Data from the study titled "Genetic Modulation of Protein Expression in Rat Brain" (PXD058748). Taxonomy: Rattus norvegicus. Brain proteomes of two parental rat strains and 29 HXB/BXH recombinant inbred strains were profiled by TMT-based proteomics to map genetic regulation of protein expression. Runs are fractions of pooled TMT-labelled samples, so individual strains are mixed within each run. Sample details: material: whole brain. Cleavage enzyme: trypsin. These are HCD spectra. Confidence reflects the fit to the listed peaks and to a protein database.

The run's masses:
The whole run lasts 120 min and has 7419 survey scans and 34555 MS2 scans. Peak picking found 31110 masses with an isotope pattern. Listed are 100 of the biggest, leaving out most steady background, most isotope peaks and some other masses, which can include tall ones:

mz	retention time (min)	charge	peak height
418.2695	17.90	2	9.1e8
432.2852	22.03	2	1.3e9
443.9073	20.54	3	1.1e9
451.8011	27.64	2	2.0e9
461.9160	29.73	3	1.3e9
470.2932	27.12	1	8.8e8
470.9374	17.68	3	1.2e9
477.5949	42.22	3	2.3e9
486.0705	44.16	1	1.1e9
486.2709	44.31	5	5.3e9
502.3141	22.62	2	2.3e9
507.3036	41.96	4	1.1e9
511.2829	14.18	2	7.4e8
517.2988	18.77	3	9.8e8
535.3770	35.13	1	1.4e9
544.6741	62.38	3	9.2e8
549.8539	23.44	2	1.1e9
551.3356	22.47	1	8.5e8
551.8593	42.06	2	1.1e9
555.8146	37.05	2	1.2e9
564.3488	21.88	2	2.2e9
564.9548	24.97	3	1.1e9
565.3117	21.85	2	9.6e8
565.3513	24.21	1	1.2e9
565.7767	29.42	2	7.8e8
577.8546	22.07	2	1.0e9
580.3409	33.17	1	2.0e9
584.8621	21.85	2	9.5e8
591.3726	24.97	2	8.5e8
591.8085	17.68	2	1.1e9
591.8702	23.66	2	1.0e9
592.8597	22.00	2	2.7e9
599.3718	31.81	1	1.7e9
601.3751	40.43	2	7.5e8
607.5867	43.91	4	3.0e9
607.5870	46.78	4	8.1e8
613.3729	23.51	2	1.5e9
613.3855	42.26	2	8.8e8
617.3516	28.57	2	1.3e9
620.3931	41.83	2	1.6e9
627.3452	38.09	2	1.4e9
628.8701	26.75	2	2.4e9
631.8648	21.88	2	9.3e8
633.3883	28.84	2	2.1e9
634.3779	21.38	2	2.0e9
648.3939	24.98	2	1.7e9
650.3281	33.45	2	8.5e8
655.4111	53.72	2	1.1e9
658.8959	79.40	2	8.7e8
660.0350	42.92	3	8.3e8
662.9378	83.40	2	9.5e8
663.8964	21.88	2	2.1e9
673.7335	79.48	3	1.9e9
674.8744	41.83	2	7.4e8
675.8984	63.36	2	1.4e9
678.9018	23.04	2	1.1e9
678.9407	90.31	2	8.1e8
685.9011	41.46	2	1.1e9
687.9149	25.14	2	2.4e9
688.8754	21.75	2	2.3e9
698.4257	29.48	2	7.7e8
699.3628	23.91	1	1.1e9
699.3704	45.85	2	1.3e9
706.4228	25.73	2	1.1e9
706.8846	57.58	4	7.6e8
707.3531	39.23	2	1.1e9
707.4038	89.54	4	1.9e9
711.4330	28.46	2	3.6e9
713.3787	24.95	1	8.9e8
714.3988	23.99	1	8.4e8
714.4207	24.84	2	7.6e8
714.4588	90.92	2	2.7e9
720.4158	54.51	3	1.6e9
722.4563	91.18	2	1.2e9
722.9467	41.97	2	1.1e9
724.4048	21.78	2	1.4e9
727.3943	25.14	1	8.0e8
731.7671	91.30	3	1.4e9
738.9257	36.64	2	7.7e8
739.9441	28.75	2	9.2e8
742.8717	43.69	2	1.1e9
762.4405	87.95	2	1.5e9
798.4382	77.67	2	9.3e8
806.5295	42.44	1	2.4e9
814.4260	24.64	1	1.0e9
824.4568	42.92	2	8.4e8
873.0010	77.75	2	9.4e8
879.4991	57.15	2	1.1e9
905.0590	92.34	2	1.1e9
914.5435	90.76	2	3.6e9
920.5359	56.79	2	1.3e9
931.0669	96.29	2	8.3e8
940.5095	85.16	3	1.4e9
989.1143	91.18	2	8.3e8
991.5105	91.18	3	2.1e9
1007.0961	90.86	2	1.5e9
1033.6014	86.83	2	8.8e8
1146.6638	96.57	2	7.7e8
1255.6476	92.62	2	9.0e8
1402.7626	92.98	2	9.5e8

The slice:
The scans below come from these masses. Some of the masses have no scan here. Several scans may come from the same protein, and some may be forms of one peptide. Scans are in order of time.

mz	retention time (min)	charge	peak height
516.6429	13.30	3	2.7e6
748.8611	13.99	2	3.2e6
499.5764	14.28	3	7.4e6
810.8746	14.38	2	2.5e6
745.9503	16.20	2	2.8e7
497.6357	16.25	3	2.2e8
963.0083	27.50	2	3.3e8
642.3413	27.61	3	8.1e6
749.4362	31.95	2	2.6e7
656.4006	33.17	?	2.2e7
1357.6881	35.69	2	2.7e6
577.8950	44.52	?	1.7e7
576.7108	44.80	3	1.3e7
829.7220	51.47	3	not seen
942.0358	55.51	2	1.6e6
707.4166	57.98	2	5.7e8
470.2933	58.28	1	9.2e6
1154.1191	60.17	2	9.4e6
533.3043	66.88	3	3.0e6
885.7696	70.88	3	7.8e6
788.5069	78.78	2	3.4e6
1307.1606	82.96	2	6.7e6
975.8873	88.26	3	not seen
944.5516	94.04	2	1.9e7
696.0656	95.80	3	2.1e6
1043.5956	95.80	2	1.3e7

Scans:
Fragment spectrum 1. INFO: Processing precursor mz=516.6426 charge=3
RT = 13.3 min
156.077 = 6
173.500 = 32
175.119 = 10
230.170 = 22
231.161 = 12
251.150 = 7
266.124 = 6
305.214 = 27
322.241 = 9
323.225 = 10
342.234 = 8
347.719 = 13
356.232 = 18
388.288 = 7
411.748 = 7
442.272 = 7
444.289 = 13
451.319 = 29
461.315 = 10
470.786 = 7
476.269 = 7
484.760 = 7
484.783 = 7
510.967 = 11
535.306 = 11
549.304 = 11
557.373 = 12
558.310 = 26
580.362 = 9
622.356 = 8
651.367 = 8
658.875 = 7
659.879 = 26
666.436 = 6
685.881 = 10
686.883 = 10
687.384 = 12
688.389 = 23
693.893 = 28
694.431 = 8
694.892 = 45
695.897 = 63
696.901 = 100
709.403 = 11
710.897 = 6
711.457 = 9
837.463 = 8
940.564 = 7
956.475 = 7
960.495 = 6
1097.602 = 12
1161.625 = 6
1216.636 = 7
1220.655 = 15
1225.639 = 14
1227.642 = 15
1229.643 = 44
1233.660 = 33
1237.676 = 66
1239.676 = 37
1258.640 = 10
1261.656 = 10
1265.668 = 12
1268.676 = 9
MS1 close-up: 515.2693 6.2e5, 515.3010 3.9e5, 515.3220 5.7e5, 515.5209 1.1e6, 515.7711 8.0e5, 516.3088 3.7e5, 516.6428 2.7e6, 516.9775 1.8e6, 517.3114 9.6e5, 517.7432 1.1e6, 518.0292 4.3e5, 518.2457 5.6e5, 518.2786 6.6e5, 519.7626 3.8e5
Suggested sequence: [TMTpro]-RIHQEEK[TMTpro]
Match confidence: 95%
Other contenders: none close
Source protein: Septin-8 (Septin8, B0BNF1)
Labelled peaks:
451.319: y1
580.362: y2
709.403: y3
837.463: y4
461.315: b1
231.161: b1++
711.457: b3
356.232: b3++
484.783: b5++
1097.602: b6
549.304: b6++
535.306: y6-H2O++
557.373: b2-NH3
694.431: b3-NH3
347.719: b3-NH3++
411.748: b4-NH3++
476.269: b5-NH3++
510.967: parent-NH3+++
305.214: intact tag

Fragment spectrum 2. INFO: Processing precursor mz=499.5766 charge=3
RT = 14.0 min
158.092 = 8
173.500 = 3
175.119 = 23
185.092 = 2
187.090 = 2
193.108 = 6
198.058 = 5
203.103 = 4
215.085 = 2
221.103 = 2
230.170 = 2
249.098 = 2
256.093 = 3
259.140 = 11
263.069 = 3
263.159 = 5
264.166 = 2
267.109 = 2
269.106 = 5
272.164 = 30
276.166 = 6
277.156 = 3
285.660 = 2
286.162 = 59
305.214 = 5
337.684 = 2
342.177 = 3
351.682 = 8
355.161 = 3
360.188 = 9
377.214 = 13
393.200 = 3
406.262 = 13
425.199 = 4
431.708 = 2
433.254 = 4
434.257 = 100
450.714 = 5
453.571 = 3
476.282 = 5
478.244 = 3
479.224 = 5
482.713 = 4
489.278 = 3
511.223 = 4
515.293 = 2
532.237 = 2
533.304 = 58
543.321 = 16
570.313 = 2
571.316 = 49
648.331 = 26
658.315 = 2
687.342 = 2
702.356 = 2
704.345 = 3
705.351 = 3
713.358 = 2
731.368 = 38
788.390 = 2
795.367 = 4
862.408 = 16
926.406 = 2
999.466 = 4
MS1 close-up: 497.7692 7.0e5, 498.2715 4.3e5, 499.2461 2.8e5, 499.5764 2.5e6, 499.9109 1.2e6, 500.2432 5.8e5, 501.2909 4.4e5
Suggested sequence: [TMTpro]-EHMM[Oxidation]DGVTTR
Match confidence: 99%
Other contenders: none close
Source protein: Protein kinase C alpha type (Prkca, P05696)
Labelled peaks:
175.119: y1
276.166: y2
377.214: y3
476.282: y4
533.304: y5
648.331: y6
795.367: y7
926.406: y8
532.237: y9++
355.161: y9+++
434.257: b1
571.316: b2
286.162: b2++
702.356: b3
351.682: b3++
425.199: b4++
482.713: b5++
511.223: b6++
158.092: y1-NH3
259.140: y2-NH3
360.188: y3-NH3
515.293: y5-H2O
731.368: y7-CH4SO
862.408: y8-CH4SO
999.466: y9-CH4SO
277.156: b2-H2O++
406.262: a1
543.321: a2
478.244: parent-CH4SO+++
185.092: internal TT-H2O
203.103: internal TT
263.069: internal M[Oxidation]D
269.106: internal HM
305.214: intact tag

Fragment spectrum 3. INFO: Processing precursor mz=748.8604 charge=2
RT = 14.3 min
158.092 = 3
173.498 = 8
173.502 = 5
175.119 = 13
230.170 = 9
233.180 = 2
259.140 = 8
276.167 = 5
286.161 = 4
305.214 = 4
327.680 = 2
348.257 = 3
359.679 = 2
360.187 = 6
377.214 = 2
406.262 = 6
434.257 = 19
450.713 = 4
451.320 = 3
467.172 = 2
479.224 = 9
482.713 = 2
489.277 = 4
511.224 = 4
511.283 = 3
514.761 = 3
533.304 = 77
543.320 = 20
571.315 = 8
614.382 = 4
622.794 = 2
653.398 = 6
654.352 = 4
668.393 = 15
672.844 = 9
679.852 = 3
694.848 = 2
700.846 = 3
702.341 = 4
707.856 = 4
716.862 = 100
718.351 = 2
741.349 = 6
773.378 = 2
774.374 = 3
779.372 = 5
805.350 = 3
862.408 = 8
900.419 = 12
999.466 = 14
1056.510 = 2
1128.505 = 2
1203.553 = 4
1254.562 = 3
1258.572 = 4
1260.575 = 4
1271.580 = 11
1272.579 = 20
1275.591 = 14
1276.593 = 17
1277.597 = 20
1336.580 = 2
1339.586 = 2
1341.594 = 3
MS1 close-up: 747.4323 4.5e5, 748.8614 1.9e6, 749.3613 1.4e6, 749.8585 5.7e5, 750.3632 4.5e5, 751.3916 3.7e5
The same neutral mass as scan 2, in a different charge state and at about the same time. A modification may sit on another residue here, which would move the fragments between the two sites. Shared peaks include that scan's b1, b2, b5++, b6++, y1, y2, y3 and y5.
Suggested sequence: [TMTpro]-EHM[Oxidation]MDGVTTR
Match confidence: 99%
Other contenders: none close
Source protein: Protein kinase C alpha type (Prkca, P05696)
Labelled peaks:
175.119: y1
276.167: y2
377.214: y3
533.304: y5
779.372: y7
434.257: b1
571.315: b2
718.351: b3
482.713: b5++
511.224: b6++
158.092: y1-NH3
259.140: y2-NH3
360.187: y3-NH3
862.408: y8-CH4SO
999.466: y9-CH4SO
654.352: b3-CH4SO
900.419: b5-CH4SO
1056.510: b7-CH4SO
1203.553: b8-H2O
406.262: a1
543.320: a2
716.862: parent-CH4SO++
305.214: intact tag

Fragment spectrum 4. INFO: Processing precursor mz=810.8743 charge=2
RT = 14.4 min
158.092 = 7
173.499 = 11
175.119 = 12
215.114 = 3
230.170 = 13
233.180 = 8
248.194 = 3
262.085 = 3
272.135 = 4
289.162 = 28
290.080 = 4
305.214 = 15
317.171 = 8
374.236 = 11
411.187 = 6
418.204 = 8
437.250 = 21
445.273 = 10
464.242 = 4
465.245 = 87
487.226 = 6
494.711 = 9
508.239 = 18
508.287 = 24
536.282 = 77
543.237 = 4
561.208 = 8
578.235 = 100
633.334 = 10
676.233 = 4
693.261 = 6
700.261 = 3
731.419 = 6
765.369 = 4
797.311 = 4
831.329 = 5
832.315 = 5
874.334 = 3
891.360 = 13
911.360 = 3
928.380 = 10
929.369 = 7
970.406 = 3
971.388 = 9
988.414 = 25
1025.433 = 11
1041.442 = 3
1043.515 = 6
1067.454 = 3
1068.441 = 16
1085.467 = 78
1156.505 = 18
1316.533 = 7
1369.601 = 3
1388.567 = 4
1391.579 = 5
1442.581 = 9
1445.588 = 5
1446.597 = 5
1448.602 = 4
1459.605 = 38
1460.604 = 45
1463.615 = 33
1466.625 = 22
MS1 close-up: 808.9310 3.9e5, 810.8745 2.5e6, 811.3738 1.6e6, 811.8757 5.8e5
Suggested sequence: [TMTpro]-C[Carbamidomethyl]APPPTDC[Carbamidomethyl]EGGR
Match confidence: 99%
Other contenders: none close
Source protein: Serine protease HTRA1 (Htra1, Q9QZK5)
Labelled peaks:
175.119: y1
289.162: y3
418.204: y4
578.235: y5
693.261: y6
891.360: y8
988.414: y9
494.711: y9++
1085.467: y10
543.237: y10++
1156.505: y11
465.245: b1
536.282: b2
633.334: b3
1043.515: b7
158.092: y1-NH3
215.114: y2-NH3
272.135: y3-NH3
561.208: y5-NH3
676.233: y6-NH3
874.334: y8-NH3
970.406: y9-H2O
971.388: y9-NH3
1067.454: y10-H2O
1068.441: y10-NH3
437.250: a1
508.287: a2
262.085: internal C[Carbamidomethyl]E-CO
290.080: internal C[Carbamidomethyl]E
411.187: internal PPTD
508.239: internal PPPTD
700.261: internal PPTDC[Carbamidomethyl]E
305.214: intact tag

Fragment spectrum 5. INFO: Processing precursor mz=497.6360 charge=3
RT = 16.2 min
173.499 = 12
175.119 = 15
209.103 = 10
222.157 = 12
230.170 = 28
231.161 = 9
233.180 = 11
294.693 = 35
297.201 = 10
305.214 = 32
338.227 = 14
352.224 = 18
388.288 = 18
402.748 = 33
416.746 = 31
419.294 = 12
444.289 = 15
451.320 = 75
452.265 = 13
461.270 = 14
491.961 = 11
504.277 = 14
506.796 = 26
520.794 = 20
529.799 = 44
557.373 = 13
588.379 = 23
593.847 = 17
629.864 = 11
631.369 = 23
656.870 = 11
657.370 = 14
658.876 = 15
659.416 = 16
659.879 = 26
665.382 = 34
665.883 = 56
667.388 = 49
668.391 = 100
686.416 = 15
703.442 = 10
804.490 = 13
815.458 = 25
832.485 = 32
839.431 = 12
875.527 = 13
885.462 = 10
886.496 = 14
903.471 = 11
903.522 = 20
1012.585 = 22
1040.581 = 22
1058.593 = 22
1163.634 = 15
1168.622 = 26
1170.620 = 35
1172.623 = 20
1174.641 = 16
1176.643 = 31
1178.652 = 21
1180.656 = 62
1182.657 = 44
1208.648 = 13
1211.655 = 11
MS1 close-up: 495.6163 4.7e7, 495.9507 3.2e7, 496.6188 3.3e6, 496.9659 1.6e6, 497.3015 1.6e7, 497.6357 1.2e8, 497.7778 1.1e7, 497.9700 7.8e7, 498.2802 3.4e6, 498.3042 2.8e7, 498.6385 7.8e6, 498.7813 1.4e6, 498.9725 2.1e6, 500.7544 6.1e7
Suggested sequence: [TMTpro]-RLEEAHK[TMTpro]
Match confidence: 99%
Other contenders: none close
Source protein: Spectrin beta chain (Sptbn1, A6JQC5)
Labelled peaks:
451.320: y1
588.379: y2
294.693: y2++
659.416: y3
231.161: b1++
703.442: b3
352.224: b3++
832.485: b4
416.746: b4++
903.522: b5
452.265: b5++
1040.581: b6
520.794: b6++
506.796: y6-H2O++
557.373: b2-NH3
686.416: b3-NH3
815.458: b4-NH3
886.496: b5-NH3
804.490: a4
875.527: a5
1012.585: a6
491.961: parent-NH3+++
305.214: intact tag

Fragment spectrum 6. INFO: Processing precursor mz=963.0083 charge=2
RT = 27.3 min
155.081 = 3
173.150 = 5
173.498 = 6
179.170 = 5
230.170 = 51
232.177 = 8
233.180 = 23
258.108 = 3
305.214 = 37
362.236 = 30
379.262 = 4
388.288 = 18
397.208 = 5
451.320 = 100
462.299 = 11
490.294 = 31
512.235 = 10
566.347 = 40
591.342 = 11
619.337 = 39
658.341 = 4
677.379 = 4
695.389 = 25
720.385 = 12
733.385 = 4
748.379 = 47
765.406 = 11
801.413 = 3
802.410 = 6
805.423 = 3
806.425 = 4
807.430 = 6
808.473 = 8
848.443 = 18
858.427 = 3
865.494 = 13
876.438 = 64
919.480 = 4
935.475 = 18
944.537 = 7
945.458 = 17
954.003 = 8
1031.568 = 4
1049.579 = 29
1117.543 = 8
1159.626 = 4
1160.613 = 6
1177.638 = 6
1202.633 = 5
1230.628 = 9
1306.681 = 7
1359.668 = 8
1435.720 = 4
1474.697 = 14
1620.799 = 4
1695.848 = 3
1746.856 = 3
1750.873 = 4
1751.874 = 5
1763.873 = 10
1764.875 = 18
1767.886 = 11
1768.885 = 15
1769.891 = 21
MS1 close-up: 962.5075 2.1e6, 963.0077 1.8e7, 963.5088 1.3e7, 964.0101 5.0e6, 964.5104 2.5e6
Suggested sequence: [TMTpro]-GQEEQSPGLEDK[TMTpro]
Match confidence: 99%
Other contenders: none close
Source protein: Reticulon-1 (Rtn1, Q64548)
Labelled peaks:
451.320: y1
566.347: y2
695.389: y3
808.473: y4
865.494: y5
1049.579: y7
1177.638: y8
1306.681: y9
1435.720: y10
362.236: b1
490.294: b2
619.337: b3
748.379: b4
876.438: b5
1117.543: b8
1230.628: b9
1359.668: b10
1474.697: b11
677.379: y3-H2O
944.537: y6-H2O
1031.568: y7-H2O
1159.626: y8-H2O
1160.613: y8-NH3
858.427: b5-H2O
945.458: b6-H2O
462.299: a2
591.342: a3
720.385: a4
848.443: a5
1202.633: a9
954.003: parent-H2O++
155.081: internal PG
258.108: internal QE
397.208: internal PGLE
512.235: internal PGLED
305.214: intact tag

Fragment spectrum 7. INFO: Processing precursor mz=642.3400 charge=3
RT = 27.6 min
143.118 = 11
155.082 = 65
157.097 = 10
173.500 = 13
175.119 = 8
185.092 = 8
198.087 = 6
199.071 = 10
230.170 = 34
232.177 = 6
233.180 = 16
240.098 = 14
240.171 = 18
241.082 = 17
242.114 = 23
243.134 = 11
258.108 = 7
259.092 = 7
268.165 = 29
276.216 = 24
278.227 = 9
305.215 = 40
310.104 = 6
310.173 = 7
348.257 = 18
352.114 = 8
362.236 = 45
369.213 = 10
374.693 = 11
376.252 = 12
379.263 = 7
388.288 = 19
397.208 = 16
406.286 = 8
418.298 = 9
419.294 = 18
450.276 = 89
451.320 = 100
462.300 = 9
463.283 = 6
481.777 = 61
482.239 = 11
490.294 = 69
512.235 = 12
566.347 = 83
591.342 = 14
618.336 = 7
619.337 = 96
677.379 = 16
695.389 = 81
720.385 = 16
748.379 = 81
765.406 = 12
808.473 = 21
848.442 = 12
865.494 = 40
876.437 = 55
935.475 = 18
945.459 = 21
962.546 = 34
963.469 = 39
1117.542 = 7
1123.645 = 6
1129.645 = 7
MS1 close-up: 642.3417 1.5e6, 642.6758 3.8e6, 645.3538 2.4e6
The same neutral mass as scan 6, at another charge and at about the same time. Recurring here: scan 6's b4, b5, b8, y1, y2, y3, y4 and y5.
Suggested sequence: [TMTpro]-GQEEQSPGLEDK[TMTpro]
Match confidence: 99%
Other contenders: none close
Source protein: Reticulon-1 (Rtn1, Q64548)
Labelled peaks:
451.320: y1
566.347: y2
695.389: y3
808.473: y4
865.494: y5
962.546: y6
481.777: y6++
362.236: b1
490.294: b2
619.337: b3
748.379: b4
876.437: b5
963.469: b6
1117.542: b8
677.379: y3-H2O
945.459: b6-H2O
462.300: a2
591.342: a3
720.385: a4
848.442: a5
935.475: a6
155.082: internal PG
157.097: internal SP-CO
185.092: internal SP
240.098: internal QE-H2O
241.082: internal EE-H2O
242.114: internal SPG
243.134: internal LE
258.108: internal QE
259.092: internal EE
268.165: internal PGL
397.208: internal PGLE
512.235: internal PGLED
305.215: intact tag

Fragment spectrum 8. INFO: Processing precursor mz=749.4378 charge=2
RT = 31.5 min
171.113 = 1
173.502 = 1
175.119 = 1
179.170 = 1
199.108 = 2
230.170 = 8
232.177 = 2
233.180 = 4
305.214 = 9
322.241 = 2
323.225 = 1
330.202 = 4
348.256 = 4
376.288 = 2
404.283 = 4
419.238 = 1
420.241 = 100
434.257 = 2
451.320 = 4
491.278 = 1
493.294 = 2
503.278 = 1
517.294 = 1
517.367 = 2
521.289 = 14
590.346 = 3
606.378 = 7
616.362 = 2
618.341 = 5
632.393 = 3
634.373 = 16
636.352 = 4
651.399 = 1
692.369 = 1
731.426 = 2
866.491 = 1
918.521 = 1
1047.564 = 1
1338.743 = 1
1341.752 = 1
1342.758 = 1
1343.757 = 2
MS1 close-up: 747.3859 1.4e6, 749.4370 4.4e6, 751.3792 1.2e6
Suggested sequence: [TMTpro]-VIDSQAEK[TMTpro]
Match confidence: 90%
Other contenders: none close
Source protein: TNF receptor-associated factor (Traf3, A0A0G2K7X2)
Labelled peaks:
451.320: y1
651.399: y3
866.491: y5
404.283: b1
517.367: b2
632.393: b3
918.521: b6
1047.564: b7
634.373: y3-NH3
376.288: a1
305.214: intact tag

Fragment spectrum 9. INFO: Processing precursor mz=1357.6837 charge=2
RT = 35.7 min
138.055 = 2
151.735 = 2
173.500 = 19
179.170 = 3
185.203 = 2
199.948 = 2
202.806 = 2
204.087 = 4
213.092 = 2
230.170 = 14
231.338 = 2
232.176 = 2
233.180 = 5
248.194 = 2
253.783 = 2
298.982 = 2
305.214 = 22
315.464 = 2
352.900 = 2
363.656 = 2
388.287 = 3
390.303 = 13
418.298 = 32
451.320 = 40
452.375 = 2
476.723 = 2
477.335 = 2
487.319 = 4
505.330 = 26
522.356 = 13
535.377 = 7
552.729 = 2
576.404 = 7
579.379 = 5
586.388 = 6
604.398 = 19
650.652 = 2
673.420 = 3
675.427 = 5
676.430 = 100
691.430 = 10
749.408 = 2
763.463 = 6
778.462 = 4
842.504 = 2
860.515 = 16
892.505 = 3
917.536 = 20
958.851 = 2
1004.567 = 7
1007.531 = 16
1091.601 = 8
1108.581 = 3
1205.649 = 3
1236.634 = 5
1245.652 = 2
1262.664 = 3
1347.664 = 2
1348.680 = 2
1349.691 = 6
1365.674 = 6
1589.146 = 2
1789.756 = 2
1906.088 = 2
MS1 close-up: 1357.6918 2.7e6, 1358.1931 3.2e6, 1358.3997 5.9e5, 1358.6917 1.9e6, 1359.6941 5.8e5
Suggested sequence: [TMTpro]-LSVSSNDTQESGNSSGPSPGAK[TMTpro]
Match confidence: 99%
Other contenders: none close
Source protein: Brefeldin A-inhibited guanine nucleotide-exchange protein 1 (Arfgef1, D4A631)
Labelled peaks:
451.320: y1
522.356: y2
579.379: y3
676.430: y4
763.463: y5
860.515: y6
917.536: y7
1004.567: y8
1091.601: y9
1205.649: y10
1262.664: y11
1349.691: y12
418.298: b1
505.330: b2
604.398: b3
691.430: b4
778.462: b5
892.505: b6
1007.531: b7
1108.581: b8
1236.634: b9
1365.674: b10
842.504: y6-H2O
487.319: b2-H2O
586.388: b3-H2O
673.420: b4-H2O
1347.664: b10-H2O
390.303: a1
477.335: a2
576.404: a3
1348.680: parent-H2O++
305.214: intact tag

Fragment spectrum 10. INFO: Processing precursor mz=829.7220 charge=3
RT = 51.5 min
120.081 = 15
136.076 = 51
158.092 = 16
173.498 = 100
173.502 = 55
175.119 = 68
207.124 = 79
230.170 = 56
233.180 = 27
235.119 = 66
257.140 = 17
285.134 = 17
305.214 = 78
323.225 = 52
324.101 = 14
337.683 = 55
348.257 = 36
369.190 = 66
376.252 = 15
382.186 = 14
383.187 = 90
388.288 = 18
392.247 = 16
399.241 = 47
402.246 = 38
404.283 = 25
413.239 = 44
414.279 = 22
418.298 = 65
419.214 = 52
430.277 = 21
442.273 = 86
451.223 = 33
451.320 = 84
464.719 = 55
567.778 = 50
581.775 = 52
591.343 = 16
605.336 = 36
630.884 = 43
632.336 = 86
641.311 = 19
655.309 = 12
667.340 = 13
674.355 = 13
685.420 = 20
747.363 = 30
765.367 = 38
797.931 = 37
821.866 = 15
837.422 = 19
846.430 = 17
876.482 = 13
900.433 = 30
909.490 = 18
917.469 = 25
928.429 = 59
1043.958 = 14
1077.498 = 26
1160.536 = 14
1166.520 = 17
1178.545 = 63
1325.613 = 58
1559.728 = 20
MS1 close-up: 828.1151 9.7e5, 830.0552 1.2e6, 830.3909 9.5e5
Suggested sequence: [TMTpro]-HYC[Carbamidomethyl]YPHFTC[Carbamidomethyl]AVDTENIR
Match confidence: 99%
Other contenders: none close
Source protein: Guanine nucleotide-binding protein G(olf) subunit alpha (Gnal, P38406) (or a close relative)
Labelled peaks:
175.119: y1
402.246: y3
632.336: y5
747.363: y6
846.430: y7
917.469: y8
1077.498: y9
1178.545: y10
1325.613: y11
1559.728: y13
442.273: b1
605.336: b2
765.367: b3
383.187: b3++
928.429: b4
464.719: b4++
581.775: b6++
655.309: b7++
158.092: y1-NH3
257.140: y4-H2O++
900.433: y8-NH3
1160.536: y10-H2O
414.279: a1
207.124: internal PH-CO
235.119: internal PH
285.134: internal HF
324.101: internal YC[Carbamidomethyl]
382.186: internal PHF
120.081: immonium F
136.076: immonium Y
305.214: intact tag

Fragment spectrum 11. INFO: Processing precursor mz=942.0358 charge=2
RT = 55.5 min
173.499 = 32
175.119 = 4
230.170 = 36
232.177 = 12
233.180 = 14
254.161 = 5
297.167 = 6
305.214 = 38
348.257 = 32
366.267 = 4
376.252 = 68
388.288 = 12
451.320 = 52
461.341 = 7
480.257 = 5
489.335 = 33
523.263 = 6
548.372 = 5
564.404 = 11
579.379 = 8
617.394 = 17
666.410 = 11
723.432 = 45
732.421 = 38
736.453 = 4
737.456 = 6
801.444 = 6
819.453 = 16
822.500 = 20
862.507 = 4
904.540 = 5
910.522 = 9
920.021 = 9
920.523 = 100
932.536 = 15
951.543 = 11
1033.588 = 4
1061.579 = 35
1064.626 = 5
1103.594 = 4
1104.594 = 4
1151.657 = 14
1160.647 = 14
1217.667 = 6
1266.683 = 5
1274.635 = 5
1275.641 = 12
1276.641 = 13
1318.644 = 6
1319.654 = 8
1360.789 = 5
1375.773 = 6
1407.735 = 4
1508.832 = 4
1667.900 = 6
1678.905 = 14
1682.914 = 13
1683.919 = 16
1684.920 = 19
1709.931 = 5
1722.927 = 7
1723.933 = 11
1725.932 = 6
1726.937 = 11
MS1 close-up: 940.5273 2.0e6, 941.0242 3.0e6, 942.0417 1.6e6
Suggested sequence: [TMTpro]-AIQDSLEVGSQK[TMTpro]
Match confidence: 99%
Other contenders: none close
Source protein: endothelin-converting enzyme 1 (Ece2, A0A8I6ATJ1)
Labelled peaks:
451.320: y1
579.379: y2
666.410: y3
723.432: y4
822.500: y5
951.543: y6
1064.626: y7
1151.657: y8
1266.683: y9
376.252: b1
489.335: b2
617.394: b3
732.421: b4
819.453: b5
932.536: b6
1061.579: b7
1160.647: b8
1217.667: b9
801.444: b5-H2O
348.257: a1
461.341: a2
904.540: a6
1033.588: a7
305.214: intact tag

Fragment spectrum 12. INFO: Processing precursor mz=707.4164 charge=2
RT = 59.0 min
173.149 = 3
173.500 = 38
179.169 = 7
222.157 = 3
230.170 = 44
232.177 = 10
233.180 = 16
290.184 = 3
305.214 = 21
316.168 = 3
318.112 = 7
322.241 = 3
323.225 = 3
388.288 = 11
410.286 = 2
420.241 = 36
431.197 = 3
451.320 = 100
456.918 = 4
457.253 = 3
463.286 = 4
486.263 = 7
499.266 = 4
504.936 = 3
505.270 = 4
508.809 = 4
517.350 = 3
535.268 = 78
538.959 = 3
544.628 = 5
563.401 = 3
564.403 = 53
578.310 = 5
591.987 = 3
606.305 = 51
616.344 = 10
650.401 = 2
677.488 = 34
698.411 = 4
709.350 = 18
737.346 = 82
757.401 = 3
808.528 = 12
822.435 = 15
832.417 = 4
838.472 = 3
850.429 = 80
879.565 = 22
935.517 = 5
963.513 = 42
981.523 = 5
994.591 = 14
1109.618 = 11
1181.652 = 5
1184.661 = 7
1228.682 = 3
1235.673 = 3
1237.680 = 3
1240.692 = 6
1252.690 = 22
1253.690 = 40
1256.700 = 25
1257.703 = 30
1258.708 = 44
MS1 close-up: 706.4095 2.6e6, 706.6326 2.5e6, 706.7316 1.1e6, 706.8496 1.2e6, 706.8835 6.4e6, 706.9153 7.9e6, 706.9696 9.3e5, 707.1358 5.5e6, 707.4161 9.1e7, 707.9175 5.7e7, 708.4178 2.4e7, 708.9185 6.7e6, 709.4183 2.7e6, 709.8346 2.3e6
Suggested sequence: [TMTpro]-DDAMLLK[TMTpro]
Match confidence: 99%
Other contenders: none close
Source protein: 60 kDa heat shock protein, mitochondrial (Hspd1, P63039)
Labelled peaks:
451.320: y1
564.403: y2
677.488: y3
808.528: y4
879.565: y5
994.591: y6
420.241: b1
535.268: b2
606.305: b3
737.346: b4
850.429: b5
963.513: b6
832.417: b5-H2O
578.310: a3
709.350: a4
822.435: a5
935.517: a6
698.411: parent-H2O++
316.168: internal AML
318.112: internal DAM
431.197: internal DAML
305.214: intact tag

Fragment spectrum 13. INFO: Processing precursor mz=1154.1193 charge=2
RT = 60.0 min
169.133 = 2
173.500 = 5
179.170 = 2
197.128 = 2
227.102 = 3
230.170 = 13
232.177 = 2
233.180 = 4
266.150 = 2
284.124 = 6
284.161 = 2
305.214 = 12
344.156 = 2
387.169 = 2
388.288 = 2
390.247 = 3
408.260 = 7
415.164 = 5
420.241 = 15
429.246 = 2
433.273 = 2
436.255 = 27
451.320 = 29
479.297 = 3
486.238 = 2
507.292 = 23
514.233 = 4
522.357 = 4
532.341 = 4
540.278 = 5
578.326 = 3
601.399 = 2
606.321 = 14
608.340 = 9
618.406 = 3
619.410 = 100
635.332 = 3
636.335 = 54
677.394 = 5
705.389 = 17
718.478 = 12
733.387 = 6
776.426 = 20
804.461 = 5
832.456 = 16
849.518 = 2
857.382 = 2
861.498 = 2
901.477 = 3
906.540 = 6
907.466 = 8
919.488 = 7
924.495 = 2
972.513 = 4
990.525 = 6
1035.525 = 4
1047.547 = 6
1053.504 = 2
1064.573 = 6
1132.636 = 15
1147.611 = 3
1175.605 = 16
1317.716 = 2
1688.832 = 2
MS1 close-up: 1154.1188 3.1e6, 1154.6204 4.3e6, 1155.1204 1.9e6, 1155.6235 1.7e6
Suggested sequence: [TMTpro]-MAEPVSAGQPEGMVPAK[TMTpro]
Match confidence: 99%
Other contenders: none close
Source protein: G protein-regulated inducer of neurite outgrowth 1 (Gprin1, A0A8I6AJM0)
Labelled peaks:
451.320: y1
522.357: y2
619.410: y3
718.478: y4
849.518: y5
906.540: y6
1132.636: y8
1317.716: y10
436.255: b1
507.292: b2
636.335: b3
733.387: b4
832.456: b5
919.488: b6
990.525: b7
1047.547: b8
1175.605: b9
1688.832: b14
601.399: y3-H2O
901.477: b6-H2O
972.513: b7-H2O
408.260: a1
479.297: a2
608.340: a3
705.389: a4
804.461: a5
1147.611: a9
169.133: internal PV-CO
197.128: internal PV
227.102: internal EP
266.150: internal PVS-H2O
284.124: internal PEG
284.161: internal PVS
344.156: internal SAGQ
415.164: internal PEGM
514.233: internal PEGMV
540.278: internal PVSAGQ
305.214: intact tag

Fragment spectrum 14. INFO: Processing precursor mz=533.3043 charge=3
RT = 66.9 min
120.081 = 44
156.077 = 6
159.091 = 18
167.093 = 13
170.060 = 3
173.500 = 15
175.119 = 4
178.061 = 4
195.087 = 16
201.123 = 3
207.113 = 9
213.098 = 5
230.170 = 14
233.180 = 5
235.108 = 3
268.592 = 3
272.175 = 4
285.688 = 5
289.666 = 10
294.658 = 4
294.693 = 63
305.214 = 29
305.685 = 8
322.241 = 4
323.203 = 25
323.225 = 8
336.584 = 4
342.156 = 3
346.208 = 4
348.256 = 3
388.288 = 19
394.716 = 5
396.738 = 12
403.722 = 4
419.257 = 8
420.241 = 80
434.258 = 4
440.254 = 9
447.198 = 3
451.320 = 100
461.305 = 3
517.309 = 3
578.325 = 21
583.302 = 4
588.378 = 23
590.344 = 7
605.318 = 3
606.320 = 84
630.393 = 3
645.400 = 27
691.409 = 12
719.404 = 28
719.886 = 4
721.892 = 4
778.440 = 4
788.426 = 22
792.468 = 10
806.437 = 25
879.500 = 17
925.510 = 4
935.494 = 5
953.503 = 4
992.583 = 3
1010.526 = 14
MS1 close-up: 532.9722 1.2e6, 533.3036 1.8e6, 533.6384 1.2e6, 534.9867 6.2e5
Suggested sequence: [TMTpro]-DWISFGHK[TMTpro]
Match confidence: 99%
Other contenders: none close
Source protein: Myotubularin related protein 7 (Mtmr7, A0A8I6GGY0)
Labelled peaks:
451.320: y1
588.378: y2
294.693: y2++
645.400: y3
323.203: y3++
792.468: y4
396.738: y4++
879.500: y5
440.254: y5++
992.583: y6
420.241: b1
606.320: b2
719.404: b3
806.437: b4
953.503: b5
1010.526: b6
788.426: b4-H2O
935.494: b5-H2O
578.325: a2
691.409: a3
778.440: a4
925.510: a5
167.093: internal GH-CO
195.087: internal GH
201.123: internal IS
207.113: internal SF-CO
235.108: internal SF
342.156: internal FGH
120.081: immonium F
159.091: immonium W
305.214: intact tag

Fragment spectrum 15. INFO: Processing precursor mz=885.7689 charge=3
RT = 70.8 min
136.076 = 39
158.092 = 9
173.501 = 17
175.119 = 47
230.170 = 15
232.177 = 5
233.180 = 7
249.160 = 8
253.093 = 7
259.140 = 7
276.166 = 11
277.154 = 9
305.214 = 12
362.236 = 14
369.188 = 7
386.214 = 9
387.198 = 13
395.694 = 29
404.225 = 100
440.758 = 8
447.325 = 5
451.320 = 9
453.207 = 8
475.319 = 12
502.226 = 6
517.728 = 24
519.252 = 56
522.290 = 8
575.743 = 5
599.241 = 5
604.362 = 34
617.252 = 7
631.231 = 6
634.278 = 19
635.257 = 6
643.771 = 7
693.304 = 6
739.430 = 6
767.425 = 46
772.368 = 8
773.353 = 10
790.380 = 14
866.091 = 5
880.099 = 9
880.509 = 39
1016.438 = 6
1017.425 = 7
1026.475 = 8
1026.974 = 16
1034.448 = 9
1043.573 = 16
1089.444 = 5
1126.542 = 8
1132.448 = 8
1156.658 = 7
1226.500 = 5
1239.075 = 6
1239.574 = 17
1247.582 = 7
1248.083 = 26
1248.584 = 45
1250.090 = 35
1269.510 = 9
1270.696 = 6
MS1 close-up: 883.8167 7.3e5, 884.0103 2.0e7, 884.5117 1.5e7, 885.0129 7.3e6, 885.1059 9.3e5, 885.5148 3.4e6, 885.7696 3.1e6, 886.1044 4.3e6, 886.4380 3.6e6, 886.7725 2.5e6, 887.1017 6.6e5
Suggested sequence: [TMTpro]-GLEYLYLNVHDEDRDDQTR
Match confidence: 99%
Other contenders: none close
Source protein: Cytoplasmic dynein 1 light intermediate chain 1 (Dync1li1, Q9QXU8)
Labelled peaks:
175.119: y1
276.166: y2
404.225: y3
519.252: y4
634.278: y5
790.380: y6
395.694: y6++
453.207: y7++
1034.448: y8
517.728: y8++
643.771: y10++
693.304: y11++
1026.475: y16++
362.236: b1
475.319: b2
604.362: b3
767.425: b4
880.509: b5
1043.573: b6
1156.658: b7
1270.696: b8
1126.542: b16++
158.092: y1-NH3
259.140: y2-NH3
386.214: y3-H2O
387.198: y3-NH3
502.226: y4-NH3
617.252: y5-NH3
772.368: y6-H2O
773.353: y6-NH3
1016.438: y8-H2O
1017.425: y8-NH3
1132.448: y9-NH3
1269.510: y10-NH3
635.257: y10-NH3++
447.325: a2
739.430: a4
880.099: parent-NH3+++
249.160: internal YL-CO
253.093: internal HD
277.154: internal YL
136.076: immonium Y
305.214: intact tag
1026.974: y16++ M+1

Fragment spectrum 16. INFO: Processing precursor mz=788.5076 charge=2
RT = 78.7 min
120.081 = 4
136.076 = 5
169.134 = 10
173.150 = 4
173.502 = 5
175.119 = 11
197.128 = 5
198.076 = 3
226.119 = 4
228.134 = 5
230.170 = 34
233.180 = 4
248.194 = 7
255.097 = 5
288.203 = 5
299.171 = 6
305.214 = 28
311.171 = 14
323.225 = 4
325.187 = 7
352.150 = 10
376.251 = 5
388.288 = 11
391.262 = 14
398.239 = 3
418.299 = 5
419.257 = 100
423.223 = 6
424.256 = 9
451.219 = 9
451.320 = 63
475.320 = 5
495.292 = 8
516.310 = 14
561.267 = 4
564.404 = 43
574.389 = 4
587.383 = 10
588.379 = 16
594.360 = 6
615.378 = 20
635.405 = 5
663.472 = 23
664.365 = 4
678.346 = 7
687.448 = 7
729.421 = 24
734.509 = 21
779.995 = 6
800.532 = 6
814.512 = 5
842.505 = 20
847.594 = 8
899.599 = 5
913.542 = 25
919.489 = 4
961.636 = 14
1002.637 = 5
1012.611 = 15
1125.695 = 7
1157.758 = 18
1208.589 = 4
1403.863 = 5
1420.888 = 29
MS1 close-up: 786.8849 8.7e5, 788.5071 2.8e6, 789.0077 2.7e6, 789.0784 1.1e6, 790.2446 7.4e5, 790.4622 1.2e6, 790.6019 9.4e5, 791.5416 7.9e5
Suggested sequence: [TMTpro]-NPVNLAVLK[TMTpro]
Match confidence: 99%
Other contenders: none close
Source protein: Glutamate receptor 1 (Gria1, P19490)
Labelled peaks:
451.320: y1
564.404: y2
663.472: y3
734.509: y4
847.594: y5
961.636: y6
1157.758: y8
419.257: b1
516.310: b2
615.378: b3
729.421: b4
842.505: b5
913.542: b6
1012.611: b7
1125.695: b8
391.262: a1
587.383: a3
814.512: a5
779.995: parent-NH3++
169.134: internal PV-CO
197.128: internal PV
228.134: internal NL
299.171: internal NLA
311.171: internal PVN
398.239: internal VNLA
424.256: internal PVNL
495.292: internal PVNLA
594.360: internal PVNLAV
305.214: intact tag

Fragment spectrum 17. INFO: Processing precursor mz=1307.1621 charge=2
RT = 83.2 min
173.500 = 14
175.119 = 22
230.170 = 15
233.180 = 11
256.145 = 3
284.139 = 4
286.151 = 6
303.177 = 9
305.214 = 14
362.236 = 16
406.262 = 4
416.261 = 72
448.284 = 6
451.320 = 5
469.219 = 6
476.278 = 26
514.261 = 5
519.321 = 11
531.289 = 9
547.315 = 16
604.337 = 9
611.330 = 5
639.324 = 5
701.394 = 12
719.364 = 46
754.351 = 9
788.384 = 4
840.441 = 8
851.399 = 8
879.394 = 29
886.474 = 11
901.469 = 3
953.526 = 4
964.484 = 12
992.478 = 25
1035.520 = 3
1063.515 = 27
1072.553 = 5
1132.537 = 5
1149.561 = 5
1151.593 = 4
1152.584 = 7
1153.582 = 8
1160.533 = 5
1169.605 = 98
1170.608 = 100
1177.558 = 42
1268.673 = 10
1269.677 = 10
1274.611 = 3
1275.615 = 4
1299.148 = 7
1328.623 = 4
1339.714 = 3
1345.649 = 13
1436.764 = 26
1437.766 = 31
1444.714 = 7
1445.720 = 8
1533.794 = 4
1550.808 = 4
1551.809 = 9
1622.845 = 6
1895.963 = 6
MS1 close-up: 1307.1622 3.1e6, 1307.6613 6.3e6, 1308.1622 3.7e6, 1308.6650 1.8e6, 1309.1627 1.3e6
Suggested sequence: [TMTpro]-GNAGDC[Carbamidomethyl]LANPAVPWGQGIDIQR
Match confidence: 99%
Other contenders: none close
Source protein: Glutamate receptor 1 (Gria1, P19490)
Labelled peaks:
175.119: y1
303.177: y2
416.261: y3
531.289: y4
701.394: y6
886.474: y8
1072.553: y9
1169.605: y10
1268.673: y11
1339.714: y12
1436.764: y13
1550.808: y14
362.236: b1
476.278: b2
547.315: b3
604.337: b4
719.364: b5
879.394: b6
992.478: b7
1063.515: b8
1177.558: b9
1274.611: b10
1345.649: b11
1444.714: b12
286.151: y2-NH3
514.261: y4-NH3
1151.593: y10-H2O
1152.584: y10-NH3
1533.794: y14-NH3
1160.533: b9-NH3
1328.623: b11-NH3
448.284: a2
519.321: a3
851.399: a6
964.484: a7
1035.520: a8
1149.561: a9
256.145: internal PW-CO
284.139: internal PW
469.219: internal PWGQ
639.324: internal PWGQGI
305.214: intact tag
1153.582: y10-NH3 M+1
1170.608: y10 M+1
1269.677: y11 M+1
1275.615: b10 M+1
1437.766: y13 M+1
1445.720: b12 M+1

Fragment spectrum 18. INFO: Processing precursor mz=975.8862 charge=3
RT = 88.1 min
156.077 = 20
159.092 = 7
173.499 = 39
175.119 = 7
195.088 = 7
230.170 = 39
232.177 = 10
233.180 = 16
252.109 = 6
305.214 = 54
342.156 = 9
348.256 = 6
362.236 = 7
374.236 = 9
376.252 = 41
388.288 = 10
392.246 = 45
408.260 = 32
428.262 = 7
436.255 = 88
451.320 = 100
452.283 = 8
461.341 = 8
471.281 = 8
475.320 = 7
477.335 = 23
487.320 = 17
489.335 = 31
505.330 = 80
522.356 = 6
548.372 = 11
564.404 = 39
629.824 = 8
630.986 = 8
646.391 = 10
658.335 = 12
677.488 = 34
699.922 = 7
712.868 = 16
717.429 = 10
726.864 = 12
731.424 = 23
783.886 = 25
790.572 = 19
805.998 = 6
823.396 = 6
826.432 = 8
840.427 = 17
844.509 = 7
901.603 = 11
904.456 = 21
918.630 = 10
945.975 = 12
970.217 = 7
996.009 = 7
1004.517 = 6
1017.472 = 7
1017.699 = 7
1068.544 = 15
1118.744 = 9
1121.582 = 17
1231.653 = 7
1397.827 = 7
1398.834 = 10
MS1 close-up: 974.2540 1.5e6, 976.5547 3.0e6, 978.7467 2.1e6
Suggested sequence: [TMTpro]-MPLATSTDHGHNLQTVQLLIK[TMTpro]
Match confidence: 99%
Other contenders: none close
Source protein: Spectrin beta chain (Sptbn1, A6JQC5)
Labelled peaks:
451.320: y1
564.404: y2
677.488: y3
790.572: y4
918.630: y5
1017.699: y6
1118.744: y7
805.998: y11++
436.255: b1
646.391: b3
717.429: b4
1121.582: b8
629.824: b9++
658.335: b10++
726.864: b11++
783.886: b12++
840.427: b13++
904.456: b14++
1004.517: b16++
1068.544: b17++
901.603: y5-NH3
945.975: b15-H2O++
996.009: b16-NH3++
408.260: a1
970.217: parent-NH3+++
195.088: internal HG
252.109: internal HN
305.214: intact tag

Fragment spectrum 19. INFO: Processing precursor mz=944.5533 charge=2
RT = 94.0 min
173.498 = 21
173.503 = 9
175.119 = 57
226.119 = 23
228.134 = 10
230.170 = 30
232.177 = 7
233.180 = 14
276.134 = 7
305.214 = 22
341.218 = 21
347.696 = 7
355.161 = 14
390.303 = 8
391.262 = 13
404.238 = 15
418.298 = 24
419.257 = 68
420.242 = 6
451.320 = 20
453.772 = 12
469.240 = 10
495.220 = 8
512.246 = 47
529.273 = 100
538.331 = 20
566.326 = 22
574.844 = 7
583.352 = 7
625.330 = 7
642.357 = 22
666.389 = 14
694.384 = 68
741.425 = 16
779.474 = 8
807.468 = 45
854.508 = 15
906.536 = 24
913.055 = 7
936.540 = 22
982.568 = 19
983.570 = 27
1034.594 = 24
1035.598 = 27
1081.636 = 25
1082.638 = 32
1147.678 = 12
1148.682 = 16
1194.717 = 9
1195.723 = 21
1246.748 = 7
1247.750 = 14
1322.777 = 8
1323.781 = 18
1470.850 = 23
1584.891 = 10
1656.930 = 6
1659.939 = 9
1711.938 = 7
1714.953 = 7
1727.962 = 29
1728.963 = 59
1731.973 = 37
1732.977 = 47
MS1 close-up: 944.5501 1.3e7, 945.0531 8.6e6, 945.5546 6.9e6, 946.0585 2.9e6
Suggested sequence: [TMTpro]-NFQIVQLVIPQER
Match confidence: 99%
Other contenders: none close
Source protein: Myotubularin related protein 7 (Mtmr7, A0A8I6GGY0)
Labelled peaks:
175.119: y1
529.273: y4
642.357: y5
741.425: y6
854.508: y7
982.568: y8
1081.636: y9
1194.717: y10
1322.777: y11
419.257: b1
566.326: b2
694.384: b3
807.468: b4
906.536: b5
1034.594: b6
1147.678: b7
1246.748: b8
512.246: y4-NH3
625.330: y5-NH3
391.262: a1
538.331: a2
666.389: a3
779.474: a4
226.119: internal PQ
228.134: internal VQ
276.134: internal FQ
341.218: internal QIV
355.161: internal PQE
305.214: intact tag
1035.598: b6 M+1
1082.638: y9 M+1
1148.682: b7 M+1

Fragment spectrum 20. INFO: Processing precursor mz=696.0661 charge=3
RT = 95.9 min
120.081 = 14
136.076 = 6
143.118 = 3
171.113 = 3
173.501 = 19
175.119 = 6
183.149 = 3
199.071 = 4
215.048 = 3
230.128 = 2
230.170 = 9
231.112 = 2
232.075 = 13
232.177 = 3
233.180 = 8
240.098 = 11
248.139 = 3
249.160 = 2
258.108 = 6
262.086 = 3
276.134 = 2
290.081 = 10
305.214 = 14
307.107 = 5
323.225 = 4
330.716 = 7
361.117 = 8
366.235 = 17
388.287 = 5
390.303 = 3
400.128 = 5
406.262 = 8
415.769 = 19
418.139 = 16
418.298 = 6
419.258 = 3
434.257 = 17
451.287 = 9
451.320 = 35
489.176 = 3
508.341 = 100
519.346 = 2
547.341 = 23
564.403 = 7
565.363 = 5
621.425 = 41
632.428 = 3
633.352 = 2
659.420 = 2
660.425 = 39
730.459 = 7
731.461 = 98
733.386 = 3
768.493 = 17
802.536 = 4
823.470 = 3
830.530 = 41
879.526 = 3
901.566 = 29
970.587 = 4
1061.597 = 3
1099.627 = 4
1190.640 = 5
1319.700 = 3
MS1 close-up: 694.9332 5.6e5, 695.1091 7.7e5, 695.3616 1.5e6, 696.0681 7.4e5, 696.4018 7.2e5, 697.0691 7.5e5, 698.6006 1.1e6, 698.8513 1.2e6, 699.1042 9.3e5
Suggested sequence: [TMTpro]-ELLAVAC[Carbamidomethyl]EQFLGK[TMTpro]
Match confidence: 99%
Other contenders: none close
Source protein: Flotillin-2 (Flot2, Q9Z2S9)
Labelled peaks:
451.320: y1
508.341: y2
621.425: y3
768.493: y4
434.257: b1
547.341: b2
660.425: b3
731.461: b4
830.530: b5
901.566: b6
1061.597: b7
1190.640: b8
879.526: y5-NH3
406.262: a1
519.346: a2
632.428: a3
802.536: a5
143.118: internal AV-CO
171.113: internal AV
232.075: internal AC[Carbamidomethyl]
240.098: internal EQ-H2O
248.139: internal QF-CO
258.108: internal EQ
262.086: internal C[Carbamidomethyl]E-CO
276.134: internal QF
290.081: internal C[Carbamidomethyl]E
361.117: internal AC[Carbamidomethyl]E
400.128: internal C[Carbamidomethyl]EQ-H2O
418.139: internal C[Carbamidomethyl]EQ
489.176: internal AC[Carbamidomethyl]EQ
120.081: immonium F
305.214: intact tag

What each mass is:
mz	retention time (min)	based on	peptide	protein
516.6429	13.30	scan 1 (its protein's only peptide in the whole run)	[TMTpro]-RIHQEEK[TMTpro]	Septin8 (rests on one peptide)
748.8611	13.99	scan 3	[TMTpro]-EHM[Oxidation]MDGVTTR	Prkca
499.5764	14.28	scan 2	[TMTpro]-EHMM[Oxidation]DGVTTR	Prkca
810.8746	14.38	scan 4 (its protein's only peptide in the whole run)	[TMTpro]-C[Carbamidomethyl]APPPTDC[Carbamidomethyl]EGGR	Htra1 (rests on one peptide)
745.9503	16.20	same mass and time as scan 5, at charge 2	[TMTpro]-RLEEAHK[TMTpro]	Sptbn1
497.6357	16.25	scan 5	[TMTpro]-RLEEAHK[TMTpro]	Sptbn1
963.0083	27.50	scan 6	[TMTpro]-GQEEQSPGLEDK[TMTpro]	Rtn1
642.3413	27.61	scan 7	[TMTpro]-GQEEQSPGLEDK[TMTpro]	Rtn1
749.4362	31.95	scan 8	[TMTpro]-VIDSQAEK[TMTpro]	Traf3
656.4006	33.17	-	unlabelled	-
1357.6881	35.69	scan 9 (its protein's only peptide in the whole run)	[TMTpro]-LSVSSNDTQESGNSSGPSPGAK[TMTpro]	Arfgef1 (rests on one peptide)
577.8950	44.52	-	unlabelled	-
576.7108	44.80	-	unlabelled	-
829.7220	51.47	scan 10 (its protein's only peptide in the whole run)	[TMTpro]-HYC[Carbamidomethyl]YPHFTC[Carbamidomethyl]AVDTENIR	Gnal (or a close relative) (rests on one peptide)
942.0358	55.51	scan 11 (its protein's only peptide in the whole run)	[TMTpro]-AIQDSLEVGSQK[TMTpro]	Ece2 (rests on one peptide)
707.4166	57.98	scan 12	[TMTpro]-DDAMLLK[TMTpro]	Hspd1
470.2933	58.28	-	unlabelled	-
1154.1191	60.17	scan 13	[TMTpro]-MAEPVSAGQPEGMVPAK[TMTpro]	Gprin1
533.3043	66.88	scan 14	[TMTpro]-DWISFGHK[TMTpro]	Mtmr7
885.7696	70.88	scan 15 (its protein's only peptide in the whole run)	[TMTpro]-GLEYLYLNVHDEDRDDQTR	Dync1li1 (rests on one peptide)
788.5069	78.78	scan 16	[TMTpro]-NPVNLAVLK[TMTpro]	Gria1
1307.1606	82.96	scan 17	[TMTpro]-GNAGDC[Carbamidomethyl]LANPAVPWGQGIDIQR	Gria1
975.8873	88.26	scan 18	[TMTpro]-MPLATSTDHGHNLQTVQLLIK[TMTpro]	Sptbn1
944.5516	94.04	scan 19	[TMTpro]-NFQIVQLVIPQER	Mtmr7
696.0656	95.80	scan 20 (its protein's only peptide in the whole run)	[TMTpro]-ELLAVAC[Carbamidomethyl]EQFLGK[TMTpro]	Flot2 (rests on one peptide)
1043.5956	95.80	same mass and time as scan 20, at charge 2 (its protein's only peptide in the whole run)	[TMTpro]-ELLAVAC[Carbamidomethyl]EQFLGK[TMTpro]	Flot2 (rests on one peptide)

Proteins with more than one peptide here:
- Scans 5 and 18: 2 peptides of Spectrin beta chain (Sptbn1, A6JQC5). These scans cover residues 1505-1525 and 1587-1593 of its 2363 residues.
- Scans 14 and 19: 2 peptides of Myotubularin related protein 7 (Mtmr7, A0A8I6GGY0). These scans cover residues 100-112 and 397-404 of its 684 residues.
- Scans 16 and 17: 2 peptides of Glutamate receptor 1 (Gria1, P19490). These scans cover residues 318-339 and 758-766 of its 907 residues.